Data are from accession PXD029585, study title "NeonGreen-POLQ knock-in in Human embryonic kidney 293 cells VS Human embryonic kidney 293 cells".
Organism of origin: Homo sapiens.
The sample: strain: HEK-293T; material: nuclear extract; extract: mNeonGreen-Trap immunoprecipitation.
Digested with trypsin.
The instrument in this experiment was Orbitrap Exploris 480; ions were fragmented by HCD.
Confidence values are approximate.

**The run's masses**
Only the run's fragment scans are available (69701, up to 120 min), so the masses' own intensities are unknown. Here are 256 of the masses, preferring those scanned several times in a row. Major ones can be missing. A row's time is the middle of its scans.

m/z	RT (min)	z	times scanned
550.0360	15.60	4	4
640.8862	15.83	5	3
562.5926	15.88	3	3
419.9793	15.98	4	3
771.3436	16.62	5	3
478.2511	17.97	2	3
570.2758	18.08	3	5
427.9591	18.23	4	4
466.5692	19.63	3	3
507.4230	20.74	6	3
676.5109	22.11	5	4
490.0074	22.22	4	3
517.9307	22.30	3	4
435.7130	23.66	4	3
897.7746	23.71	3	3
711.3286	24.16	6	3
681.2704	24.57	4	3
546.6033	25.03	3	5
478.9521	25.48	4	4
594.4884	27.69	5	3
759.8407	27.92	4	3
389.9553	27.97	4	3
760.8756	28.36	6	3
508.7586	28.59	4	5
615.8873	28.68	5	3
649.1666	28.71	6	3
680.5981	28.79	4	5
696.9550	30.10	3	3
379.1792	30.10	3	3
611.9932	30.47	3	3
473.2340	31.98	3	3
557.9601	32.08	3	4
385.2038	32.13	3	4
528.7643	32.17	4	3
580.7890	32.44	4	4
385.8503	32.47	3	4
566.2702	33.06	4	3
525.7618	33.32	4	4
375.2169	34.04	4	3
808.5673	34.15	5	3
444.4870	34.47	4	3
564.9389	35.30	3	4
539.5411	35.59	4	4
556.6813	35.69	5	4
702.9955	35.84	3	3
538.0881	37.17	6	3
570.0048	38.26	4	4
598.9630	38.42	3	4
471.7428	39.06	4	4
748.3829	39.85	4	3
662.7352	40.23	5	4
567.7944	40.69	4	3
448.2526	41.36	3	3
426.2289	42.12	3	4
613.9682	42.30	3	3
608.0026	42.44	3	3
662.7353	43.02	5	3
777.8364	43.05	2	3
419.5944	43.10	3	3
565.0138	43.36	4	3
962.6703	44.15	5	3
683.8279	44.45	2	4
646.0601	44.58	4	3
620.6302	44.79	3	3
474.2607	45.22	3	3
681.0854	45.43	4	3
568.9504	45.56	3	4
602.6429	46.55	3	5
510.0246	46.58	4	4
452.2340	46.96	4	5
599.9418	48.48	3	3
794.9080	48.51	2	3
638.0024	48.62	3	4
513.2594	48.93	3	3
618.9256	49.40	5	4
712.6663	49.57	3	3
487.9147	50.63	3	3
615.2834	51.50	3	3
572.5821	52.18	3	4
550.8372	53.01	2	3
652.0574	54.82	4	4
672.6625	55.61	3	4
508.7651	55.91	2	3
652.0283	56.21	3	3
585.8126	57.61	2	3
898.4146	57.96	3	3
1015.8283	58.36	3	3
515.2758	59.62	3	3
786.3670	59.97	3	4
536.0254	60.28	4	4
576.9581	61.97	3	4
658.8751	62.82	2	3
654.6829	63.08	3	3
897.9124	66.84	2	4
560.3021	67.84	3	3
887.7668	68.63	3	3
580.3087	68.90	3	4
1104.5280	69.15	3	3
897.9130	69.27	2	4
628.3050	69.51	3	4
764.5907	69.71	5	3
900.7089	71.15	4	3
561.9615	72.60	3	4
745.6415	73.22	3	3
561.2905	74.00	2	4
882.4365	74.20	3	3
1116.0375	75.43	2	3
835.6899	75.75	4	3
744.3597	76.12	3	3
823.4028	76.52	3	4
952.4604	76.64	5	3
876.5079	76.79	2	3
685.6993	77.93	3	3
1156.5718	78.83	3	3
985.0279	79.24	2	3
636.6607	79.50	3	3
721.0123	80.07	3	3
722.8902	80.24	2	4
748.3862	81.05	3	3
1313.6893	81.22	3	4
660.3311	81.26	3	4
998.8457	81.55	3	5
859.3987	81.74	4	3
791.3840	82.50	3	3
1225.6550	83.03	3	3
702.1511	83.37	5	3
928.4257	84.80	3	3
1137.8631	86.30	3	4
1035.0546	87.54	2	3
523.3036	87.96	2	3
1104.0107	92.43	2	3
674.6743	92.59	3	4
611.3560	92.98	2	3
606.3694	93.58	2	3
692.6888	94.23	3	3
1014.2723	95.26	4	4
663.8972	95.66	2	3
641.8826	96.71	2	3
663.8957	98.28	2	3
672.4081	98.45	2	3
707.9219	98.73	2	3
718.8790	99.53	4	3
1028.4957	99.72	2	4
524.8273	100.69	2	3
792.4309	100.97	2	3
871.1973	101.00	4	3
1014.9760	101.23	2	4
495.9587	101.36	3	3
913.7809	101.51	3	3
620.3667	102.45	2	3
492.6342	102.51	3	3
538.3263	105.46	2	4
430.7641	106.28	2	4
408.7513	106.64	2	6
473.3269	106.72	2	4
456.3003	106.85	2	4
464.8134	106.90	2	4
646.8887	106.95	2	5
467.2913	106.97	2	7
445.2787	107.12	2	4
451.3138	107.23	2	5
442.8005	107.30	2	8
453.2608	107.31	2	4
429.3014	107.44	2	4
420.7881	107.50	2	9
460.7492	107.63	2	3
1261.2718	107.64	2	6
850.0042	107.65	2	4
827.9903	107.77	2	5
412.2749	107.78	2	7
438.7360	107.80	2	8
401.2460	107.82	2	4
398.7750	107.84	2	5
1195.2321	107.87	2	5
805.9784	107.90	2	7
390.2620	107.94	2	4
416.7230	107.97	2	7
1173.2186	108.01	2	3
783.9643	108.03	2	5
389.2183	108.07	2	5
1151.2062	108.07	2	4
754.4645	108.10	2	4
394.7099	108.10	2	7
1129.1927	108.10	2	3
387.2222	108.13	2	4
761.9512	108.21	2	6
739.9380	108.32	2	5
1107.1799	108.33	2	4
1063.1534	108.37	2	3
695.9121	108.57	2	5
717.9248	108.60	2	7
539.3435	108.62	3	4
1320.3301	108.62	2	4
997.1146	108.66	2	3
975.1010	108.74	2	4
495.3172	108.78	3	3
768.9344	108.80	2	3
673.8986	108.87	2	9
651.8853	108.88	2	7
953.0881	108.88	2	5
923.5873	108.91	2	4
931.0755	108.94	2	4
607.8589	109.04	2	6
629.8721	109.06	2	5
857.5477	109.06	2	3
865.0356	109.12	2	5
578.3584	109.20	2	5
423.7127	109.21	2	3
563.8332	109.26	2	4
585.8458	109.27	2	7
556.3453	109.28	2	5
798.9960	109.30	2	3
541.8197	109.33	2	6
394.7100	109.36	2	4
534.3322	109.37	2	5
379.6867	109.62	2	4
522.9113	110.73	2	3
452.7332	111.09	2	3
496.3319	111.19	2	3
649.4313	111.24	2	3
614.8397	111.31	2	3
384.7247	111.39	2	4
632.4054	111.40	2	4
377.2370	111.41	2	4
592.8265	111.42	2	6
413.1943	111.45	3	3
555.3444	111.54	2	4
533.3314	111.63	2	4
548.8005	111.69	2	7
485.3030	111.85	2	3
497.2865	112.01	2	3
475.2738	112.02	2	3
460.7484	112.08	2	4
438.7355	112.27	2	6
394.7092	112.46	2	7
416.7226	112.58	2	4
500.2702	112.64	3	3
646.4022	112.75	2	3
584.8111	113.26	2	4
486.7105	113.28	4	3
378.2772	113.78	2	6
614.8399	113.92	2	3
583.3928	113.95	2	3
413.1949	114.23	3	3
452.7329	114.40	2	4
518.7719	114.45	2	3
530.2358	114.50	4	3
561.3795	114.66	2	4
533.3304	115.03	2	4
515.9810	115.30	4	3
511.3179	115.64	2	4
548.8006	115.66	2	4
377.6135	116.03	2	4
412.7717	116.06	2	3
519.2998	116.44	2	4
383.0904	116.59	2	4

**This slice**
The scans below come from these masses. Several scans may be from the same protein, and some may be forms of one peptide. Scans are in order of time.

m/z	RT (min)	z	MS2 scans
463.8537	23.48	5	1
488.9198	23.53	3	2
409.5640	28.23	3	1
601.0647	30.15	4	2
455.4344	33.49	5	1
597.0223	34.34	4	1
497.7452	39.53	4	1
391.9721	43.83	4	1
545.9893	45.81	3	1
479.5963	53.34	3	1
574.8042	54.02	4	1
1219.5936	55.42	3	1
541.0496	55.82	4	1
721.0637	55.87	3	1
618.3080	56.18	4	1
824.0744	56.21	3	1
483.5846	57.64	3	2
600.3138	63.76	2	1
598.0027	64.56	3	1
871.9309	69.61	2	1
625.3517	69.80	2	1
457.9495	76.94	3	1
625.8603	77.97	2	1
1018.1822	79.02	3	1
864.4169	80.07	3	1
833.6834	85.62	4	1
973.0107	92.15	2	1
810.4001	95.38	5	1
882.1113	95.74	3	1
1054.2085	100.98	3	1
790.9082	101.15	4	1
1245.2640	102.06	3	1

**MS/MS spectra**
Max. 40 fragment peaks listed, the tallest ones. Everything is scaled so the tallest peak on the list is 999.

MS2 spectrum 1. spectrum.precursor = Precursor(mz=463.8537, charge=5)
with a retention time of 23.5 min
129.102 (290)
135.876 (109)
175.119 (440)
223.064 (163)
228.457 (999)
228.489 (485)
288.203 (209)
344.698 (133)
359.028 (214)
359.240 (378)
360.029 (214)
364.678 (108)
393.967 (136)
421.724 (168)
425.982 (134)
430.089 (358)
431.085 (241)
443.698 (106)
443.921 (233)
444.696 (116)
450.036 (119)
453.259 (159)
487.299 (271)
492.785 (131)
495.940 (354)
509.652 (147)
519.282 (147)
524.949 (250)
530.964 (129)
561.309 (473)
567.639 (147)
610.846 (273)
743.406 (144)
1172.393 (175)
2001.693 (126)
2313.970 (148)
Best match: RRLEQSTLHVHQSQQQALR - near certain
Peak annotations: 175.119 -> y1, 288.203 -> y2, 359.240 -> y3, 453.259 -> b11+++, 487.299 -> y4, 492.785 -> b8++, 495.940 -> b12+++, 524.949 -> b13+++, 561.309 -> b9++, 567.639 -> b14+++, 610.846 -> b10++, 743.406 -> y6

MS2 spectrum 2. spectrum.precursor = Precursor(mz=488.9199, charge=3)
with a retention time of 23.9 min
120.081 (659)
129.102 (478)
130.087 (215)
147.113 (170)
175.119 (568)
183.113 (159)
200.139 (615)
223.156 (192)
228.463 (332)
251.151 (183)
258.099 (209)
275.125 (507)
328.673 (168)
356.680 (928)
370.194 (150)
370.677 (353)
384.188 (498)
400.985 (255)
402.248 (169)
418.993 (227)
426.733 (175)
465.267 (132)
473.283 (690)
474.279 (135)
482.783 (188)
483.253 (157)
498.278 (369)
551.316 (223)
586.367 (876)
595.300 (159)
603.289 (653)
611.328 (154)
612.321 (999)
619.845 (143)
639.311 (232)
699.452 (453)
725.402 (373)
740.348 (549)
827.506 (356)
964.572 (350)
Best match: KM(ox)QAQMKELWR - likely or KMQAQM(ox)KELWR - long shot
Too few site-determining ions to place the modification firmly.
Peak annotations, taking the likeliest candidate: 175.119 -> y1, 474.279 -> y3, 483.253 -> parent-NH3+++, 595.300 -> y9++, 603.289 -> b5

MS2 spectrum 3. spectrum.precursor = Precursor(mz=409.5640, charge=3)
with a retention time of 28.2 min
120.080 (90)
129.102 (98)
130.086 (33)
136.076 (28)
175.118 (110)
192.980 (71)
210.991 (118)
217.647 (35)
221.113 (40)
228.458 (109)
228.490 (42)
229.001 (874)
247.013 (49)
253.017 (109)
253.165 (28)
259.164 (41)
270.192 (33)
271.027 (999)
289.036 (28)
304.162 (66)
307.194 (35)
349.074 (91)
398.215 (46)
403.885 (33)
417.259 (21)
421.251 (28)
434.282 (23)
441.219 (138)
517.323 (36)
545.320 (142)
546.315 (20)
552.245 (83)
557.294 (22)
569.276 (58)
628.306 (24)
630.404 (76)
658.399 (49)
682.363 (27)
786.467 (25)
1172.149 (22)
Best match: IRFQLQHER - near certain
Peak annotations: 120.080 -> imm F, 175.118 -> y1, 221.113 -> y3++, 253.165 -> b2-NH3, 270.192 -> b2, 304.162 -> y2, 403.885 -> parent-NH3+++, 417.259 -> b3, 441.219 -> y3, 517.323 -> a4, 545.320 -> b4, 552.245 -> y4-NH3, 557.294 -> y8++, 569.276 -> y4, 630.404 -> a5, 658.399 -> b5, 682.363 -> y5, 786.467 -> b6

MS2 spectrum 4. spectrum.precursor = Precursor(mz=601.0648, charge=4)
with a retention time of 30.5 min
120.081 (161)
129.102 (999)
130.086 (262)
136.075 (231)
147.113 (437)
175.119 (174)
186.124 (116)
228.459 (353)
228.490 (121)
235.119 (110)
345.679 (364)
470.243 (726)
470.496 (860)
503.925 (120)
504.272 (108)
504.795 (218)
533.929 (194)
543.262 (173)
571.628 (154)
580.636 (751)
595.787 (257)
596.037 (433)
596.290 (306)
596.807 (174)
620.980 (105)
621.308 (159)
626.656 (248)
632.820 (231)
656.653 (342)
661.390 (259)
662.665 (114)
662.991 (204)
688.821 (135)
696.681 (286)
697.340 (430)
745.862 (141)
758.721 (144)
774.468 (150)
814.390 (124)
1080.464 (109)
Best match: KGKPHGSRWDDEPHISASVAVK - very likely
Peak annotations: 129.102 -> y1-H2O, 130.086 -> y1-NH3, 147.113 -> y1, 186.124 -> b2, 504.795 -> y10++, 543.262 -> b14+++, 596.807 -> parent-NH3++++, 632.820 -> b11++, 661.390 -> y7, 662.665 -> b18+++, 688.821 -> b12-NH3++, 696.681 -> y19+++, 697.340 -> b12++, 745.862 -> b13++, 774.468 -> y8, 814.390 -> b14++

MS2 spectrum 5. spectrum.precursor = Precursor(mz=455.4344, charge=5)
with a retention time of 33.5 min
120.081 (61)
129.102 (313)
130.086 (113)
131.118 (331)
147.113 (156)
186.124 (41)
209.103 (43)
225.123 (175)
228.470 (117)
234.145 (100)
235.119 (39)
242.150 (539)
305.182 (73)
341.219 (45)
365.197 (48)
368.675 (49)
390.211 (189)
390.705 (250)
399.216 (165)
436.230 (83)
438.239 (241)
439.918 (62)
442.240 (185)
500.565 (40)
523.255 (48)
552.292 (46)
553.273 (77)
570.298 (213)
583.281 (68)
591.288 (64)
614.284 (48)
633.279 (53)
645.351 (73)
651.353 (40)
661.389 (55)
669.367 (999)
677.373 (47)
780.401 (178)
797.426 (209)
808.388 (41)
Compared with scan 4, the neutral mass is about 128.09 Da lighter. Recurring here: scan 4's y1 and y7. Moved by the same mass, divided by the ion's charge: scan 4's b12++ to 633.279 (b11++ here), b14+++ to 500.565 (b13+++ here).
Best match: GKPHGSRWDDEPHISASVAVK - very likely
Peak annotations: 129.102 -> y1-H2O, 130.086 -> y1-NH3, 147.113 -> y1, 186.124 -> b2, 500.565 -> b13+++, 633.279 -> b11++, 661.389 -> y7

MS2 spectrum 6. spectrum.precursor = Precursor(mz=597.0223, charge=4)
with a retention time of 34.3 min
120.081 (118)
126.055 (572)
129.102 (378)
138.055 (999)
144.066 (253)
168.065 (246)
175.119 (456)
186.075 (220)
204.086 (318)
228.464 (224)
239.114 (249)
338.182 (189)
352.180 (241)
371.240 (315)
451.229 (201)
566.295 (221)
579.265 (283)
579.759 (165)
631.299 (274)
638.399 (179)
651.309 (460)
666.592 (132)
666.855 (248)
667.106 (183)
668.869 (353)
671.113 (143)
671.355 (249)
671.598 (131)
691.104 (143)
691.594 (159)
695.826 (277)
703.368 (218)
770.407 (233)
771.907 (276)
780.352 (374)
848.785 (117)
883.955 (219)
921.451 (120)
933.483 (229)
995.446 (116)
Best match: LEAHRGEAGPGDAESQEAEFER - very likely
Peak annotations: 120.081 -> imm F, 175.119 -> y1, 451.229 -> b4, 631.299 -> b13++, 651.309 -> y5, 695.826 -> b14++, 780.352 -> y6, 921.451 -> b9, 995.446 -> y8

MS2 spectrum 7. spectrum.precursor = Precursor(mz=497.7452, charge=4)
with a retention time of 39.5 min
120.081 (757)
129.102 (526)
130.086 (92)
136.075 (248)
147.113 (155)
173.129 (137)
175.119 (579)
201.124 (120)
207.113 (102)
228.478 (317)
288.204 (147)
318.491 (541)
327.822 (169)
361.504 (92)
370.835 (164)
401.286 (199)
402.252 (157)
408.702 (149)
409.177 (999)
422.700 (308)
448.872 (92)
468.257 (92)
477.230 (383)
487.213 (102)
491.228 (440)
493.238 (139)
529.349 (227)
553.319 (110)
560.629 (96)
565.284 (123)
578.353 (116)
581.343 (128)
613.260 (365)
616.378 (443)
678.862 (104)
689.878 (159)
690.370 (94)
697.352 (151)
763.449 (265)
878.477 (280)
Best match: RREEEGSHEDFSQLLR - near certain
Peak annotations: 120.081 -> imm F, 175.119 -> y1, 288.204 -> y2, 327.822 -> b8+++, 370.835 -> b9+++, 401.286 -> y3, 409.177 -> b10+++, 422.700 -> b7++, 487.213 -> b12+++, 491.228 -> b8++, 493.238 -> parent-H2O++++, 529.349 -> y4, 613.260 -> b10++, 616.378 -> y5, 763.449 -> y6, 878.477 -> y7

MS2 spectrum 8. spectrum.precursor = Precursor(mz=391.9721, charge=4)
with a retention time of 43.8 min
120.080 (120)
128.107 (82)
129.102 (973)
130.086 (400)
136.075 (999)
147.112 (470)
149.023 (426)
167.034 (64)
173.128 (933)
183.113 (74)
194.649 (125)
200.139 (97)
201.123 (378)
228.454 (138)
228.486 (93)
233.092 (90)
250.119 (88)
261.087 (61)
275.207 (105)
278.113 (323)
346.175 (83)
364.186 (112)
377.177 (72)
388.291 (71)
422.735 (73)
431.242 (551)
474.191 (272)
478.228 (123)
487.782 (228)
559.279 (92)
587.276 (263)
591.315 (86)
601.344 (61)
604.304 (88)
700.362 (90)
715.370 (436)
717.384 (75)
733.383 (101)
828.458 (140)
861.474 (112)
Best match: TVYNLLSDRDLKK - near certain
Peak annotations: 129.102 -> y1-H2O, 130.086 -> y1-NH3, 136.075 -> imm Y, 147.112 -> y1, 173.128 -> a2, 183.113 -> b2-H2O, 194.649 -> y3++, 201.123 -> b2, 250.119 -> int YN-CO, 275.207 -> y2, 278.113 -> int YN, 346.175 -> b3-H2O, 364.186 -> b3, 388.291 -> y3, 431.242 -> y7++, 474.191 -> int SDRD, 478.228 -> b4, 487.782 -> y8++, 591.315 -> b5, 601.344 -> y10++, 861.474 -> y7

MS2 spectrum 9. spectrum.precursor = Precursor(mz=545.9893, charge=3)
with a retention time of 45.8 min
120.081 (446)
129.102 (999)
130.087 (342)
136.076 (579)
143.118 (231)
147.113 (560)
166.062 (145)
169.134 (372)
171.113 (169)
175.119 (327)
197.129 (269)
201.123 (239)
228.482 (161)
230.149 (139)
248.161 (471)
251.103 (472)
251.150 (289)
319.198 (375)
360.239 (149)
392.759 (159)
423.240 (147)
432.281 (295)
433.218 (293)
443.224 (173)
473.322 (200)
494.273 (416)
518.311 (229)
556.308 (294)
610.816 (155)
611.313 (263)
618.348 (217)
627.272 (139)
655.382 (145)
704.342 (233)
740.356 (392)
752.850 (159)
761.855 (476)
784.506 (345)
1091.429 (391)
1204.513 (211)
Best match: VAPVINNGSPTILGKR - very likely
Peak annotations: 143.118 -> a2, 171.113 -> b2, 175.119 -> y1, 360.239 -> y3, 392.759 -> y7++, 473.322 -> y4, 784.506 -> y7

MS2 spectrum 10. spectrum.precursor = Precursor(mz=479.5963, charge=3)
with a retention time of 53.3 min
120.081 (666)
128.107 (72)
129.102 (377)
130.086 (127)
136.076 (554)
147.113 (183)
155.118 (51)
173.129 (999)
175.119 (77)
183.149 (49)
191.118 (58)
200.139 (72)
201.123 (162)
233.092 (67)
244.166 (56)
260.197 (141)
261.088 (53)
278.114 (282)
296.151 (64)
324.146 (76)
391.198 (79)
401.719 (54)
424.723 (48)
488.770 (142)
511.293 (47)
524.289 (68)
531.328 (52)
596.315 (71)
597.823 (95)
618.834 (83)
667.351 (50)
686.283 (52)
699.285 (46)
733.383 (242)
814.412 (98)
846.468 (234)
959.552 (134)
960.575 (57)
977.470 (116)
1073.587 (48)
Against scan 8, this peptide measures about 128.09 Da lighter. The peaks in common include that scan's b2 and y1. Moved by the same mass: scan 8's y3 to 260.197 (y2 here), y7 to 733.383 (y6 here).
Best match: TVYNLLSDRDLK - near certain
Peak annotations: 129.102 -> y1-H2O, 130.086 -> y1-NH3, 136.076 -> imm Y, 147.113 -> y1, 173.129 -> a2, 201.123 -> b2, 260.197 -> y2, 278.114 -> int YN, 391.198 -> int YNL, 531.328 -> y4, 618.834 -> y10++, 733.383 -> y6, 846.468 -> y7, 959.552 -> y8, 1073.587 -> y9

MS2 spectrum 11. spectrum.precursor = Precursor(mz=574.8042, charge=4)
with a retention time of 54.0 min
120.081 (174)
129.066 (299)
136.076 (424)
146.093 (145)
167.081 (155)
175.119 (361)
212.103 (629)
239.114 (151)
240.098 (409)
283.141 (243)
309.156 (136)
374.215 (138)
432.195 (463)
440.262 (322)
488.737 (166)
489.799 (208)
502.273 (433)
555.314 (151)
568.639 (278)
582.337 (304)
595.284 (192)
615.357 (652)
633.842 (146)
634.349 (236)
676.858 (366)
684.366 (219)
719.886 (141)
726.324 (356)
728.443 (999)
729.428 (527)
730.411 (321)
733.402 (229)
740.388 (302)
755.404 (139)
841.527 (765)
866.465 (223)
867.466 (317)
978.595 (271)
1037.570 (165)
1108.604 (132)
Best match: QLRQQYPDWNPEILPSRR - toss-up
Peak annotations: 136.076 -> imm Y, 175.119 -> y1, 634.349 -> y10++, 740.388 -> y12++

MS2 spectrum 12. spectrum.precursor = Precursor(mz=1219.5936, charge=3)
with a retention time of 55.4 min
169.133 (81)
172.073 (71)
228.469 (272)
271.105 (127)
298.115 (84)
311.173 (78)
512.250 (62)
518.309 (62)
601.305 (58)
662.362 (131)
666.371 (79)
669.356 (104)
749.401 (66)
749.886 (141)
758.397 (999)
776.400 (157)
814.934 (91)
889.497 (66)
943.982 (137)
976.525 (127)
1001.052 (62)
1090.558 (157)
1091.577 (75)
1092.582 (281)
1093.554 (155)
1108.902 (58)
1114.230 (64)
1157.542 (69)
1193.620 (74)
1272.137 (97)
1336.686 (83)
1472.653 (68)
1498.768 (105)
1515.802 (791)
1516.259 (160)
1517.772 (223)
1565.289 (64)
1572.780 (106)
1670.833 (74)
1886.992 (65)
Best match: unassigned

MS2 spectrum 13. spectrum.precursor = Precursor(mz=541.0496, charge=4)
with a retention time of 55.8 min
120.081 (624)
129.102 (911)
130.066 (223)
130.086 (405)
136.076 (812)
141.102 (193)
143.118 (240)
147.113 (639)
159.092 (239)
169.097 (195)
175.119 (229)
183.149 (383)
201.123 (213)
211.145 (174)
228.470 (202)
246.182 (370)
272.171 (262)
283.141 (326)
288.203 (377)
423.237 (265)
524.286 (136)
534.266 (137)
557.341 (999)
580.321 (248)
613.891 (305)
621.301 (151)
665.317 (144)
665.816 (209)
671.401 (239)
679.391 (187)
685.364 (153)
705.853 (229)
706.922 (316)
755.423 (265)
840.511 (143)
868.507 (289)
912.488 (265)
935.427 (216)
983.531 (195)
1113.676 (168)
Best match: KNYQSQADIPIRSPFGIVK - very likely
Peak annotations: 120.081 -> imm F, 129.102 -> y1-H2O, 130.086 -> y1-NH3, 136.076 -> imm Y, 147.113 -> y1, 183.149 -> int IP-CO, 211.145 -> int IP, 246.182 -> y2, 534.266 -> b4, 557.341 -> y10++, 613.891 -> y11++, 621.301 -> b5, 671.401 -> y12++, 706.922 -> y13++, 935.427 -> b8, 1113.676 -> y10

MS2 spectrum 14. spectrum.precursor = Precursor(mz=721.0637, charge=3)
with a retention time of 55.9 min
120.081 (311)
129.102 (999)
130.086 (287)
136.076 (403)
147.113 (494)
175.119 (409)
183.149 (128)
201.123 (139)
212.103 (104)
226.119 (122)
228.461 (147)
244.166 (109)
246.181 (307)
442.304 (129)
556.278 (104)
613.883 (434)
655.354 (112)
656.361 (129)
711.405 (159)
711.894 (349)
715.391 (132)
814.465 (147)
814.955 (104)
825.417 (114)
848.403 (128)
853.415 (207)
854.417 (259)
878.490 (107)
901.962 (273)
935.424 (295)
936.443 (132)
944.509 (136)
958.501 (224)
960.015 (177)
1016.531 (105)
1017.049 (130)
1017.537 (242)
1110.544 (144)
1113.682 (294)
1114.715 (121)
The same neutral mass as scan 13, in a different charge state and at about the same time. Shared peaks include that scan's b8, y1, y2, y10 and y11++.
Best match: KNYQSQADIPIRSPFGIVK - near certain
Peak annotations: 120.081 -> imm F, 129.102 -> y1-H2O, 130.086 -> y1-NH3, 136.076 -> imm Y, 147.113 -> y1, 226.119 -> b2-NH3, 246.181 -> y2, 613.883 -> y11++, 715.391 -> parent-NH3+++, 814.465 -> y15++, 878.490 -> y16++, 901.962 -> b16++, 935.424 -> b8, 958.501 -> b17++, 960.015 -> y17++, 1017.049 -> y18++, 1113.682 -> y10

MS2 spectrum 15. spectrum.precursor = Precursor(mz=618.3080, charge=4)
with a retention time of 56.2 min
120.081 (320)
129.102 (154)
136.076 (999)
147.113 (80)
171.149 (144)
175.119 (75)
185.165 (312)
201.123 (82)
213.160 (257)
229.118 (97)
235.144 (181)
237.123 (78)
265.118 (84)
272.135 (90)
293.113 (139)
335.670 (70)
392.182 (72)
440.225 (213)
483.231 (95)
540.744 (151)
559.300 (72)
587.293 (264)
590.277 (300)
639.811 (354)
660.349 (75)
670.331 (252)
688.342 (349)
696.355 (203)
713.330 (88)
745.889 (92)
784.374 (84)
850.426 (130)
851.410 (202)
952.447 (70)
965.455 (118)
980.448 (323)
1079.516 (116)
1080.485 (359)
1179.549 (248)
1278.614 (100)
Best match: RDPAFTYEVIVVDDGSKDQTSK - near certain
Peak annotations: 120.081 -> imm F, 129.102 -> y1-H2O, 136.076 -> imm Y, 147.113 -> y1, 185.165 -> int VI-CO, 201.123 -> int EV-CO, 213.160 -> int VI, 229.118 -> int EV, 237.123 -> int TY-CO, 265.118 -> int TY, 272.135 -> b2, 293.113 -> int YE, 335.670 -> b6-H2O++, 392.182 -> int YEV, 440.225 -> b4, 483.231 -> y9++, 540.744 -> y10++, 559.300 -> a5, 587.293 -> b5, 590.277 -> y11++, 639.811 -> y12++, 660.349 -> a6, 670.331 -> b6-H2O, 688.342 -> b6, 696.355 -> y13++, 745.889 -> y14++, 850.426 -> y8, 851.410 -> b7, 952.447 -> a8, 965.455 -> y9, 980.448 -> b8, 1079.516 -> b9, 1080.485 -> y10, 1179.549 -> y11, 1278.614 -> y12

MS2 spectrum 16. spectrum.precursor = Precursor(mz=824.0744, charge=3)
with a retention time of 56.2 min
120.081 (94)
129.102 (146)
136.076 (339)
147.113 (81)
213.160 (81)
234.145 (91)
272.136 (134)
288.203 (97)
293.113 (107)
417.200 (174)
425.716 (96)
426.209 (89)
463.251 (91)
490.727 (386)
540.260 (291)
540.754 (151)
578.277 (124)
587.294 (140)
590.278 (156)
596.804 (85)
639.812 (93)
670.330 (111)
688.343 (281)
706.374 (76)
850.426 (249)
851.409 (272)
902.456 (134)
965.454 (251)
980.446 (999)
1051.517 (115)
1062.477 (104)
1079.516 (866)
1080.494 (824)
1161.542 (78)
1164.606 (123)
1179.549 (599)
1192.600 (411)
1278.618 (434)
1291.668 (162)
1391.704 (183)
Same neutral mass as scan 15, at another charge and at about the same time. Recurring here: that scan's b9, y1, y8, y9, y11, y11++, y12 and y12++.
Best match: RDPAFTYEVIVVDDGSKDQTSK - near certain
Peak annotations: 120.081 -> imm F, 129.102 -> y1-H2O, 136.076 -> imm Y, 147.113 -> y1, 213.160 -> int VI, 234.145 -> y2, 272.136 -> b2, 293.113 -> int YE, 417.200 -> b7-H2O++, 425.716 -> y8++, 426.209 -> b7++, 463.251 -> y4, 490.727 -> b8++, 540.260 -> b9++, 578.277 -> y5, 587.294 -> b5, 590.278 -> y11++, 596.804 -> b10++, 639.812 -> y12++, 670.330 -> b6-H2O, 688.343 -> b6, 706.374 -> y6, 850.426 -> y8, 851.409 -> b7, 965.454 -> y9, 980.446 -> b8, 1051.517 -> y19++, 1079.516 -> b9, 1161.542 -> y11-H2O, 1164.606 -> a10, 1179.549 -> y11, 1192.600 -> b10, 1278.618 -> y12, 1291.668 -> b11, 1391.704 -> y13

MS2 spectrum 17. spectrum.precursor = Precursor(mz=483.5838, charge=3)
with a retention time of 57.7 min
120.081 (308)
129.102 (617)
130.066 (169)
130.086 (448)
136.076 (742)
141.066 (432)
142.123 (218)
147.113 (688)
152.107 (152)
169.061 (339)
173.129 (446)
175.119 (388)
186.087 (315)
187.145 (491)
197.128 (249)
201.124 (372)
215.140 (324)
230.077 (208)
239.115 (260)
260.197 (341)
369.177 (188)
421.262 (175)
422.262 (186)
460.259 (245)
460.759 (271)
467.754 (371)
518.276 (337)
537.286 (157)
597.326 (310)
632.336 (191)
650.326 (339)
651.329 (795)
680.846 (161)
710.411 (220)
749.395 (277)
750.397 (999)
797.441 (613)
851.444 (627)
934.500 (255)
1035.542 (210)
Best match: ANDLTHSLSSYLK - near certain
Peak annotations: 129.102 -> y1-H2O, 130.086 -> y1-NH3, 136.076 -> imm Y, 147.113 -> y1, 169.061 -> b2-NH3, 186.087 -> b2, 260.197 -> y2, 467.754 -> y8++, 518.276 -> y9++, 597.326 -> y5, 632.336 -> y11++, 680.846 -> y12-NH3++, 710.411 -> y6, 797.441 -> y7, 934.500 -> y8, 1035.542 -> y9

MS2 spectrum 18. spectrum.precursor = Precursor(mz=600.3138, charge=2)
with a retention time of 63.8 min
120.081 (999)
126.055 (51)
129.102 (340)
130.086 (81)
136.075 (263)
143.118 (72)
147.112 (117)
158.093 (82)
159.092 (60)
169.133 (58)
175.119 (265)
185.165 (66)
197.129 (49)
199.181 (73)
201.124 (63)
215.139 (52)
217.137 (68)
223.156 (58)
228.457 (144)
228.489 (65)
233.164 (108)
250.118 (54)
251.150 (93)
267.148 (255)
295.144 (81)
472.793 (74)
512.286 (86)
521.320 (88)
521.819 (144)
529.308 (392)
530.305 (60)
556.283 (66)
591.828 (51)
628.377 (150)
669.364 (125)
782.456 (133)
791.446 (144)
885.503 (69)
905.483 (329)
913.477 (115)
Best match: FFNYVPSGIR - near certain
Peak annotations: 120.081 -> imm F, 136.075 -> imm Y, 158.093 -> y1-NH3, 169.133 -> int VP-CO, 175.119 -> y1, 197.129 -> int VP, 267.148 -> a2, 295.144 -> b2, 512.286 -> y5-NH3, 529.308 -> y5, 628.377 -> y6, 791.446 -> y7, 905.483 -> y8

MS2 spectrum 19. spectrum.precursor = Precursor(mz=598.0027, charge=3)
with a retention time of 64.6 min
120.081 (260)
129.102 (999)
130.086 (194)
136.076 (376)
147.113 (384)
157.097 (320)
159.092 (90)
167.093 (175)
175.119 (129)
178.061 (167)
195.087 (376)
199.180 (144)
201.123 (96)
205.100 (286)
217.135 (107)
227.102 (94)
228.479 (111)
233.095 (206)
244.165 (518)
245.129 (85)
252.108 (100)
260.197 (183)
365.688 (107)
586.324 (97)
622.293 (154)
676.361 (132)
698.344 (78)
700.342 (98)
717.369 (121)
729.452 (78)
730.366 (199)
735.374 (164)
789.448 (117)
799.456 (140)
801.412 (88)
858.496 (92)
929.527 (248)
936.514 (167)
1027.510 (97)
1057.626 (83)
Best match: GHGLQELKAELDAAVLK - near certain
Peak annotations: 129.102 -> y1-H2O, 130.086 -> y1-NH3, 147.113 -> y1, 167.093 -> a2, 195.087 -> b2, 252.108 -> b3, 260.197 -> y2, 622.293 -> b6, 717.369 -> b14++, 729.452 -> y7, 735.374 -> b7, 799.456 -> y15++, 858.496 -> y8, 929.527 -> y9, 1057.626 -> y10

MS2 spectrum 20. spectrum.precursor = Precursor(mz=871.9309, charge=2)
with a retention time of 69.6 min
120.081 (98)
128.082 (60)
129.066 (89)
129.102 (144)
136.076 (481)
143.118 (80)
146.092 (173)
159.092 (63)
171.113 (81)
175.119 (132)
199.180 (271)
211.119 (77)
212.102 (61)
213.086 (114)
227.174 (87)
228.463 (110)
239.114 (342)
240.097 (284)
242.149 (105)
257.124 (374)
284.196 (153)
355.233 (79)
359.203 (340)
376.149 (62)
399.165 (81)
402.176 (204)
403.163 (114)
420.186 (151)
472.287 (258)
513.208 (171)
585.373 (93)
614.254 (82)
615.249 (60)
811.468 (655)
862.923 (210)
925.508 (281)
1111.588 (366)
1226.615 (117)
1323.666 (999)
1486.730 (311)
Best match: QQYPDWNPEILPSR - near certain
Peak annotations: 136.076 -> imm Y, 159.092 -> imm W, 175.119 -> y1, 199.180 -> int IL-CO, 212.102 -> int NP, 213.086 -> int PD, 227.174 -> int IL, 239.114 -> b2-H2O, 240.097 -> b2-NH3, 257.124 -> b2, 359.203 -> y3, 376.149 -> int YPD, 399.165 -> int PDW, 402.176 -> b3-H2O, 403.163 -> b3-NH3, 420.186 -> b3, 472.287 -> y4, 513.208 -> int PDWN, 585.373 -> y5, 614.254 -> b5-H2O, 811.468 -> y7, 862.923 -> parent-H2O++, 925.508 -> y8, 1111.588 -> y9, 1226.615 -> y10, 1323.666 -> y11, 1486.730 -> y12

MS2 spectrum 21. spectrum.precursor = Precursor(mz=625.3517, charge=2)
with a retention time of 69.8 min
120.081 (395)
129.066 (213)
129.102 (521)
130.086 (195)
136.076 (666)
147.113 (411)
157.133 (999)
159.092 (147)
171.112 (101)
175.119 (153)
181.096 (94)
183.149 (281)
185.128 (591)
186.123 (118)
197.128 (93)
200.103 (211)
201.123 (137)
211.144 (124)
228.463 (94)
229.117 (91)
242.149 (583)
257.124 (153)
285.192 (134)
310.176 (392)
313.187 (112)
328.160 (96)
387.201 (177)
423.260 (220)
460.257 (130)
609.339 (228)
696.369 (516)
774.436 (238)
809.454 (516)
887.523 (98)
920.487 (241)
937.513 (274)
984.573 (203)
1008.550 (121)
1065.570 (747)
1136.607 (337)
Best match: LAGAQLSWLYK - near certain
Peak annotations: 129.066 -> int AG, 129.102 -> y1-H2O, 130.086 -> y1-NH3, 136.076 -> imm Y, 147.113 -> y1, 157.133 -> a2, 159.092 -> imm W, 185.128 -> b2, 200.103 -> int AQ, 201.123 -> int LS, 242.149 -> b3, 257.124 -> int GAQ, 285.192 -> a4, 310.176 -> y2, 313.187 -> b4, 328.160 -> int AGAQ, 387.201 -> int LSW, 423.260 -> y3, 460.257 -> y7-H2O++, 609.339 -> y4, 696.369 -> y5, 809.454 -> y6, 920.487 -> y7-NH3, 937.513 -> y7, 1008.550 -> y8, 1065.570 -> y9, 1136.607 -> y10

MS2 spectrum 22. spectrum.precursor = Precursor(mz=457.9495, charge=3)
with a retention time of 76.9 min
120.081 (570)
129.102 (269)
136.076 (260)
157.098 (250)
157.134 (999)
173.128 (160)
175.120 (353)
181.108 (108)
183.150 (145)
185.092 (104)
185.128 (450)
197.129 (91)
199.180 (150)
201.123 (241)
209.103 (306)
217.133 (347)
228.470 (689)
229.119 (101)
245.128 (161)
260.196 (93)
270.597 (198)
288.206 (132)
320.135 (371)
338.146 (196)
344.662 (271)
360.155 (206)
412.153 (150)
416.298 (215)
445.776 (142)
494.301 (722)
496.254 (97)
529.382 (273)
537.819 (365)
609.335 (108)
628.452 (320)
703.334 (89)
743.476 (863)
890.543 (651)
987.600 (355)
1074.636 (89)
Best match: ALISPFDVIKIR - near certain
Peak annotations: 120.081 -> imm F, 157.098 -> int SP-CO, 157.134 -> a2, 173.128 -> int IS-CO, 175.120 -> y1, 185.092 -> int SP, 185.128 -> b2, 201.123 -> int IS, 217.133 -> int PF-CO, 245.128 -> int PF, 288.206 -> y2, 360.155 -> int PFD, 416.298 -> y3, 445.776 -> y7++, 494.301 -> y8++, 529.382 -> y4, 537.819 -> y9++, 628.452 -> y5, 743.476 -> y6, 890.543 -> y7, 987.600 -> y8, 1074.636 -> y9

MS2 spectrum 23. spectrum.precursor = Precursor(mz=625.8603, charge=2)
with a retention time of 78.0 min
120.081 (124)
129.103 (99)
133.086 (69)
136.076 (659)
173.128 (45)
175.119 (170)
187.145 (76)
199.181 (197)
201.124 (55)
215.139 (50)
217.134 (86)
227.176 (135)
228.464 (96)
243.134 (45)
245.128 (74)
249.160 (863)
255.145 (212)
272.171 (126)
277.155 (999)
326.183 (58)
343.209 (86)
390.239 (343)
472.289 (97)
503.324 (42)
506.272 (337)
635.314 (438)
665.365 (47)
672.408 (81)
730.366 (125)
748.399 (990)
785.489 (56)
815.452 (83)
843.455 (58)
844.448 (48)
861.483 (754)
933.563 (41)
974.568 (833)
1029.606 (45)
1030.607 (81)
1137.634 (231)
Best match: IYLILEYAPR - near certain
Peak annotations: 136.076 -> imm Y, 175.119 -> y1, 199.181 -> int LI-CO, 215.139 -> int LE-CO, 227.176 -> int LI, 243.134 -> int LE, 249.160 -> a2, 255.145 -> y2-NH3, 272.171 -> y2, 277.155 -> b2, 326.183 -> y3-NH3, 343.209 -> y3, 390.239 -> b3, 503.324 -> b4, 506.272 -> y4, 635.314 -> y5, 748.399 -> y6, 861.483 -> y7, 974.568 -> y8, 1137.634 -> y9

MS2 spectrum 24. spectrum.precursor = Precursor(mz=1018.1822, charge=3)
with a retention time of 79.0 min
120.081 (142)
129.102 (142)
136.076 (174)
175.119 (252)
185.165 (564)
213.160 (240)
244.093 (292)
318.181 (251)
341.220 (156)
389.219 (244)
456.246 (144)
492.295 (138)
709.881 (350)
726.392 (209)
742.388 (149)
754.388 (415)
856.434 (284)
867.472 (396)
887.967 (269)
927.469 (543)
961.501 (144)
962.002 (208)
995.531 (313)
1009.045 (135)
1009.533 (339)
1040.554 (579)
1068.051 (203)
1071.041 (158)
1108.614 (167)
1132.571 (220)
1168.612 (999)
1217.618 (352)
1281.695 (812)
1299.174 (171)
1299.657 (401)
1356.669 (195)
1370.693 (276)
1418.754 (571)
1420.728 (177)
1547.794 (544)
Best match: LVQDYGLESEVAQHLAATYGDKAFEVAK - very likely
Peak annotations: 120.081 -> imm F, 129.102 -> y1-H2O, 136.076 -> imm Y, 185.165 -> a2, 213.160 -> b2, 341.220 -> b3, 456.246 -> b4, 742.388 -> y14++, 1068.051 -> y20++, 1132.571 -> y21++, 1217.618 -> y23++, 1299.657 -> y12, 1356.669 -> y25++, 1370.693 -> y13
Probably co-isolated: LFGAVEHLQLANSYGLFR, charge 2, m/z 1018.04; its peaks: 175.119 -> y1, 318.181 -> b3, 389.219 -> b4, 492.295 -> y4, 754.388 -> b7, 856.434 -> y7, 867.472 -> b8, 927.469 -> y8, 995.531 -> b9, 1040.554 -> y9, 1108.614 -> b10, 1168.612 -> y10, 1281.695 -> y11, 1418.754 -> y12, 1547.794 -> y13

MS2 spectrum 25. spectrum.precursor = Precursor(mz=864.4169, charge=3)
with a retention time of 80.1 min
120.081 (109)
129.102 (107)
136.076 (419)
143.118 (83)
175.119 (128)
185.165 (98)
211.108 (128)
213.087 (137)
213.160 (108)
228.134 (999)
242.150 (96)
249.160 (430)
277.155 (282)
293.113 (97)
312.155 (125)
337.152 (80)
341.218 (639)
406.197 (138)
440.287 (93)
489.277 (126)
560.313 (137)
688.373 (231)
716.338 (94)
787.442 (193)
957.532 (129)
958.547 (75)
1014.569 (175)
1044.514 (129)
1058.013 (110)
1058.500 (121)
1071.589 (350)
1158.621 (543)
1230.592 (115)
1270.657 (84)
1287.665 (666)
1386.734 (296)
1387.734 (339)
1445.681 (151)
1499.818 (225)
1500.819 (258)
Best match: IYEAPDVMNLSQWSLQHEISCK - very likely
Peak annotations: 129.102 -> y1-H2O, 136.076 -> imm Y, 249.160 -> a2, 277.155 -> b2, 312.155 -> int PDV, 337.152 -> y3, 406.197 -> b3, 716.338 -> y6, 1044.514 -> y9, 1058.013 -> y18++, 1230.592 -> y10, 1445.681 -> y12

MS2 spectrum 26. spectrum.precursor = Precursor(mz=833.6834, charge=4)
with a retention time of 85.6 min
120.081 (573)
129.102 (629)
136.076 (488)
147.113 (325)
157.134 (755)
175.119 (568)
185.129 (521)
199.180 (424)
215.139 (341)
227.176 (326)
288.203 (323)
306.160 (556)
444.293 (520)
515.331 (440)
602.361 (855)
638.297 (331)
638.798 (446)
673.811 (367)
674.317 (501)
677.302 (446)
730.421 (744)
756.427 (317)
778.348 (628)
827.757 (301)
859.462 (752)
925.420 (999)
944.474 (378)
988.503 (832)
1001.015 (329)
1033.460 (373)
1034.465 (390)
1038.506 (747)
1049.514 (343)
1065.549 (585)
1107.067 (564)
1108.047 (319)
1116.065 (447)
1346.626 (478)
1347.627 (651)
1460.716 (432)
Best match: LSTLQDIAKDFPRGEESLETLEEQSAGVIR - very likely
Peak annotations: 120.081 -> imm F, 175.119 -> y1, 288.203 -> y2, 444.293 -> y4, 515.331 -> y5, 602.361 -> y6, 730.421 -> y7, 859.462 -> y8, 944.474 -> b17++, 988.503 -> y9, 1001.015 -> b18++, 1065.549 -> b19++, 1107.067 -> b20-H2O++, 1116.065 -> b20++
Probably co-isolated: ERVPYTDDGLEAIIFTAQGDMR, charge 3, m/z 833.07; its peaks: 306.160 -> y2, 677.302 -> y6, 778.348 -> y7, 925.420 -> y8, 1033.460 -> b9, 1038.506 -> y9, 1346.626 -> b12

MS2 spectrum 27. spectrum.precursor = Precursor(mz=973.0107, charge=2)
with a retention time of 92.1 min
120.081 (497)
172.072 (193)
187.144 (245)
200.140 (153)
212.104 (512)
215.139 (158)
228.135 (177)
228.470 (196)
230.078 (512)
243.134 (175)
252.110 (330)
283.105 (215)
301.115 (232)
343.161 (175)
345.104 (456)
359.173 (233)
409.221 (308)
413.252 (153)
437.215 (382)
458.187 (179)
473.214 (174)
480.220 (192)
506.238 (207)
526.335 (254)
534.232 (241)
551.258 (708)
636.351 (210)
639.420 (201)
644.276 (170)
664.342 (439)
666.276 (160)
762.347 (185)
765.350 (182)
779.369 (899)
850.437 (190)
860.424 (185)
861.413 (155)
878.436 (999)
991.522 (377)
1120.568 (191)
Best match: not identified

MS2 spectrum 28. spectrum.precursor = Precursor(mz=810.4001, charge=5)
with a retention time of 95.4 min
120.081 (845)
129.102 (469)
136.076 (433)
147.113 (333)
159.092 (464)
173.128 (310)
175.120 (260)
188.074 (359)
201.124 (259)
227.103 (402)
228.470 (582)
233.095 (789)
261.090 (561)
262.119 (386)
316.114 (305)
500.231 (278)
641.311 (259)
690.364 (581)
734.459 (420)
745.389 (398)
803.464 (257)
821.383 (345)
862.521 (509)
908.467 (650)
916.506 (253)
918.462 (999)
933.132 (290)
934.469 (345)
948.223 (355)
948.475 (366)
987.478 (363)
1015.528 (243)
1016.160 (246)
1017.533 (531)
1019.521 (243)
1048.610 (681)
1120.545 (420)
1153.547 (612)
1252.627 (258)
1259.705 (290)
Best match: VTWAHPEFGQVLASCSFDRTAAVWEEIVGESNDKLR - toss-up
Peak annotations: 120.081 -> imm F, 159.092 -> imm W, 173.128 -> a2, 175.120 -> y1, 201.124 -> b2, 821.383 -> b7, 908.467 -> y16++, 918.462 -> y8, 1017.533 -> y9, 1153.547 -> b10, 1252.627 -> b11

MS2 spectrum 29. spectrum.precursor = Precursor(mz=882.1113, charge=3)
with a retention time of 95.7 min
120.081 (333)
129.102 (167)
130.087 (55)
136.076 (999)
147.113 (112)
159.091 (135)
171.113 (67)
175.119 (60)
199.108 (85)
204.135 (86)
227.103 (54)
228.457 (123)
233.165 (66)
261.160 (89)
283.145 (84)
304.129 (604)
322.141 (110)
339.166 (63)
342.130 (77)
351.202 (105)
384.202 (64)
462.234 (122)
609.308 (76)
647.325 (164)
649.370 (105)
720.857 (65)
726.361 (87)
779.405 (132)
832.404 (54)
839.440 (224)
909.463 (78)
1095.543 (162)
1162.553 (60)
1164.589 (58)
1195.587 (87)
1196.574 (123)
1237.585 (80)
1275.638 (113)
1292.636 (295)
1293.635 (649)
Best match: FVHLDNLPEDGLQCVLCVGLQFGK - very likely
Peak annotations: 120.081 -> imm F, 129.102 -> y1-H2O, 130.087 -> y1-NH3, 147.113 -> y1, 204.135 -> y2, 342.130 -> int PED, 351.202 -> y3, 384.202 -> b3, 462.234 -> y4-NH3, 649.370 -> y6, 726.361 -> b6, 832.404 -> b15-NH3++, 839.440 -> b7, 1162.553 -> b10-H2O, 1237.585 -> b11
Probably co-isolated: GTYFPTWEGLFWEK, charge 2, m/z 880.92; its peaks: 322.141 -> b3, 609.308 -> y4, 779.405 -> y6, 1195.587 -> y9, 1292.636 -> y10

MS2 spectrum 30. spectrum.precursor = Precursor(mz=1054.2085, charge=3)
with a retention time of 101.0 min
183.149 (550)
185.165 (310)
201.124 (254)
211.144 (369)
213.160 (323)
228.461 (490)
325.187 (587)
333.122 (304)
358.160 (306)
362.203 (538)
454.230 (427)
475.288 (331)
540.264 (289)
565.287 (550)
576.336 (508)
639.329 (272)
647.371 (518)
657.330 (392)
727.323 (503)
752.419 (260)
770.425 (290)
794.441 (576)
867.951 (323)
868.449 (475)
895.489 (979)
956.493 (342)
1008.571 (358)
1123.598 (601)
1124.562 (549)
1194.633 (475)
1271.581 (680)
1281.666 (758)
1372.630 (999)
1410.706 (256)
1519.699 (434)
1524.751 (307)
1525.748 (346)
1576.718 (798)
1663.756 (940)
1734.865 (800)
Best match: LVTVDEIGEVEELPLNESADITFATLNTK - near certain
Peak annotations: 183.149 -> int LP-CO, 185.165 -> a2, 201.124 -> int VT, 211.144 -> int LP, 213.160 -> b2, 325.187 -> int PLN, 358.160 -> int DEI, 362.203 -> y3, 454.230 -> int PLNE, 475.288 -> y4, 576.336 -> y5, 639.329 -> b6-H2O, 647.371 -> y6, 752.419 -> b7-H2O, 770.425 -> b7, 794.441 -> y7, 867.951 -> y16++, 868.449 -> y16++ isotope, 895.489 -> y8, 956.493 -> b9, 1008.571 -> y9, 1123.598 -> y10, 1194.633 -> y11, 1281.666 -> y12, 1410.706 -> y13, 1524.751 -> y14, 1525.748 -> y14 isotope

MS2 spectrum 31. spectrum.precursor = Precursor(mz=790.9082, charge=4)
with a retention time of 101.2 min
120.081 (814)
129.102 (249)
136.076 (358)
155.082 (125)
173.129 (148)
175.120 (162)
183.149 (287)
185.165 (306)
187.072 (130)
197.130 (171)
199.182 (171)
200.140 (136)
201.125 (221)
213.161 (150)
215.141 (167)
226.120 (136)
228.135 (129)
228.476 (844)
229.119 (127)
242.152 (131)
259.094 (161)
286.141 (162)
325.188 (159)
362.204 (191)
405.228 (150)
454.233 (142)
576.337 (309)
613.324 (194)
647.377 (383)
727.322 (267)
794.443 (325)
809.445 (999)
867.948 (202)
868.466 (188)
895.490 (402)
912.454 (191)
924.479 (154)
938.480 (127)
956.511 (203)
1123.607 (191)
The same neutral mass as scan 30, in a different charge state and at about the same time. Shared peaks include that scan's b9, y3, y5, y6, y7, y8, y10 and y16++.
Best match: LVTVDEIGEVEELPLNESADITFATLNTK - very likely
Peak annotations: 120.081 -> imm F, 129.102 -> y1-H2O, 173.129 -> int VT-CO, 185.165 -> a2, 187.072 -> int GE, 197.130 -> int IT-H2O, 200.140 -> int LN-CO, 201.125 -> int VT, 213.161 -> b2, 215.141 -> int IT, 228.135 -> int LN, 229.119 -> int EV, 259.094 -> int EE, 286.141 -> int GEV, 325.188 -> int PLN, 362.204 -> y3, 454.233 -> int PLNE, 576.337 -> y5, 647.377 -> y6, 794.443 -> y7, 809.445 -> b8-H2O, 867.948 -> y16++, 895.490 -> y8, 924.479 -> y17++, 938.480 -> b9-H2O, 956.511 -> b9, 1123.607 -> y10

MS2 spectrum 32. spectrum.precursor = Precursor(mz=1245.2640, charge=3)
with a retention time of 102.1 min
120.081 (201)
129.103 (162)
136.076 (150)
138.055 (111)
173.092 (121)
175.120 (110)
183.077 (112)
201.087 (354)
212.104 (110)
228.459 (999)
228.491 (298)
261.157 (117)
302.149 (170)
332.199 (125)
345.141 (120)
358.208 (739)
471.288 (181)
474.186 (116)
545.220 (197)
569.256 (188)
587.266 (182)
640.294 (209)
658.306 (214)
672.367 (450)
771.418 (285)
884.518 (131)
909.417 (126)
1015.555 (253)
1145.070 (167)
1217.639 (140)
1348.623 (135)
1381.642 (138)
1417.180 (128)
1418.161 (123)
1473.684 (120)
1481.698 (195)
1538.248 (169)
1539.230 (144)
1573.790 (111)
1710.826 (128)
Best match: EAISDAALEATENEPLNKETEEMCVMLVSNLPNK isolated at M+1 - very likely
Peak annotations: 129.103 -> y1-H2O, 173.092 -> a2, 183.077 -> b2-H2O, 201.087 -> b2, 212.104 -> int PN, 261.157 -> y2, 345.141 -> int TEN, 358.208 -> y3, 471.288 -> y4, 474.186 -> int TENE, 569.256 -> b6-H2O, 587.266 -> b6, 640.294 -> b7-H2O, 658.306 -> b7, 672.367 -> y6, 884.518 -> y8, 1015.555 -> y9, 1145.070 -> y20++, 1217.639 -> y11, 1381.642 -> y24++, 1417.180 -> y25++, 1481.698 -> b27++, 1538.248 -> y27++

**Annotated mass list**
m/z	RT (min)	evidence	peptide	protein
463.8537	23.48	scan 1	RRLEQSTLHVHQSQQQALR	GHDC
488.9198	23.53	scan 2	KM(ox)QAQMKELWR (site uncertain)	MYH14
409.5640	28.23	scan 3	IRFQLQHER	SLC25A19
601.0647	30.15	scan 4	KGKPHGSRWDDEPHISASVAVK	ZNF638
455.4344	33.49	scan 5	GKPHGSRWDDEPHISASVAVK	ZNF638
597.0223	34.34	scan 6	LEAHRGEAGPGDAESQEAEFER	SYNE3
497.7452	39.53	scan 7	RREEEGSHEDFSQLLR	a variant or close relative of SYNE3
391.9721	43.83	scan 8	TVYNLLSDRDLKK	RAD18
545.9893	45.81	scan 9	VAPVINNGSPTILGKR	MTA1
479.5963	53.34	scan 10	TVYNLLSDRDLK	RAD18
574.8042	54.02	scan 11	QLRQQYPDWNPEILPSRR (uncertain)	ZNF638, if the peptide is right
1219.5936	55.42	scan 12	unknown	-
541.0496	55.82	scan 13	KNYQSQADIPIRSPFGIVK	ZNF638
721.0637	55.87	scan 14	KNYQSQADIPIRSPFGIVK	ZNF638
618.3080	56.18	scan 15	RDPAFTYEVIVVDDGSKDQTSK	ALG5
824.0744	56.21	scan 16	RDPAFTYEVIVVDDGSKDQTSK	ALG5
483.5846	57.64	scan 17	ANDLTHSLSSYLK	CMSS1
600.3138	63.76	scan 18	FFNYVPSGIR	UTP4
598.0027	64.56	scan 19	GHGLQELKAELDAAVLK	GTPBP6
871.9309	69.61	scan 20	QQYPDWNPEILPSR	ZNF638
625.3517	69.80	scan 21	LAGAQLSWLYK	GTPBP6
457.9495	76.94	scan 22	ALISPFDVIKIR	SLC25A19
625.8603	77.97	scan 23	IYLILEYAPR	AURKB
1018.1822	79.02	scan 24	LVQDYGLESEVAQHLAATYGDKAFEVAK	GPD2
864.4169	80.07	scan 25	IYEAPDVMNLSQWSLQHEISCK	SEH1L
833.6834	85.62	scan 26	LSTLQDIAKDFPRGEESLETLEEQSAGVIR	SYNE3
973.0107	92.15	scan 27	unknown	-
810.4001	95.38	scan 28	VTWAHPEFGQVLASCSFDRTAAVWEEIVGESNDKLR (uncertain)	SEH1L, if the peptide is right
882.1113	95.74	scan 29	FVHLDNLPEDGLQCVLCVGLQFGK	ZNF638
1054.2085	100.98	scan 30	LVTVDEIGEVEELPLNESADITFATLNTK	ZNF638
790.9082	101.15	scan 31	LVTVDEIGEVEELPLNESADITFATLNTK	ZNF638
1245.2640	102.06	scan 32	EAISDAALEATENEPLNKETEEMCVMLVSNLPNK isolated at M+1	ZNF638

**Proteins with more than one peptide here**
- Scans 3 and 22: 2 peptides of Mitochondrial thiamine pyrophosphate carrier (SLC25A19, Q9HC21). These scans cover residues 31-49 of its 320 residues.
- Scans 4, 5, 13, 14, 20, 29, 30, 31 and 32: 7 peptides of Zinc finger protein 638 (ZNF638, Q14966). These scans cover residues 96-117, 371-389, 459-472, 882-915, 1010-1033 and 1680-1708 of its 1978 residues. Scan 11 may belong here too.
- Scans 6, 7 and 26: 3 peptides of Nesprin-3 (SYNE3, Q6ZMZ3) or of its close relatives.
- Scans 8 and 10: 2 peptides of E3 ubiquitin-protein ligase RAD18 (RAD18, Q9NS91). These scans cover residues 246-258 of its 495 residues.
- Scans 19 and 21: 2 peptides of Putative GTP-binding protein 6 (GTPBP6, O43824). These scans cover residues 441-457 and 470-480 of its 516 residues.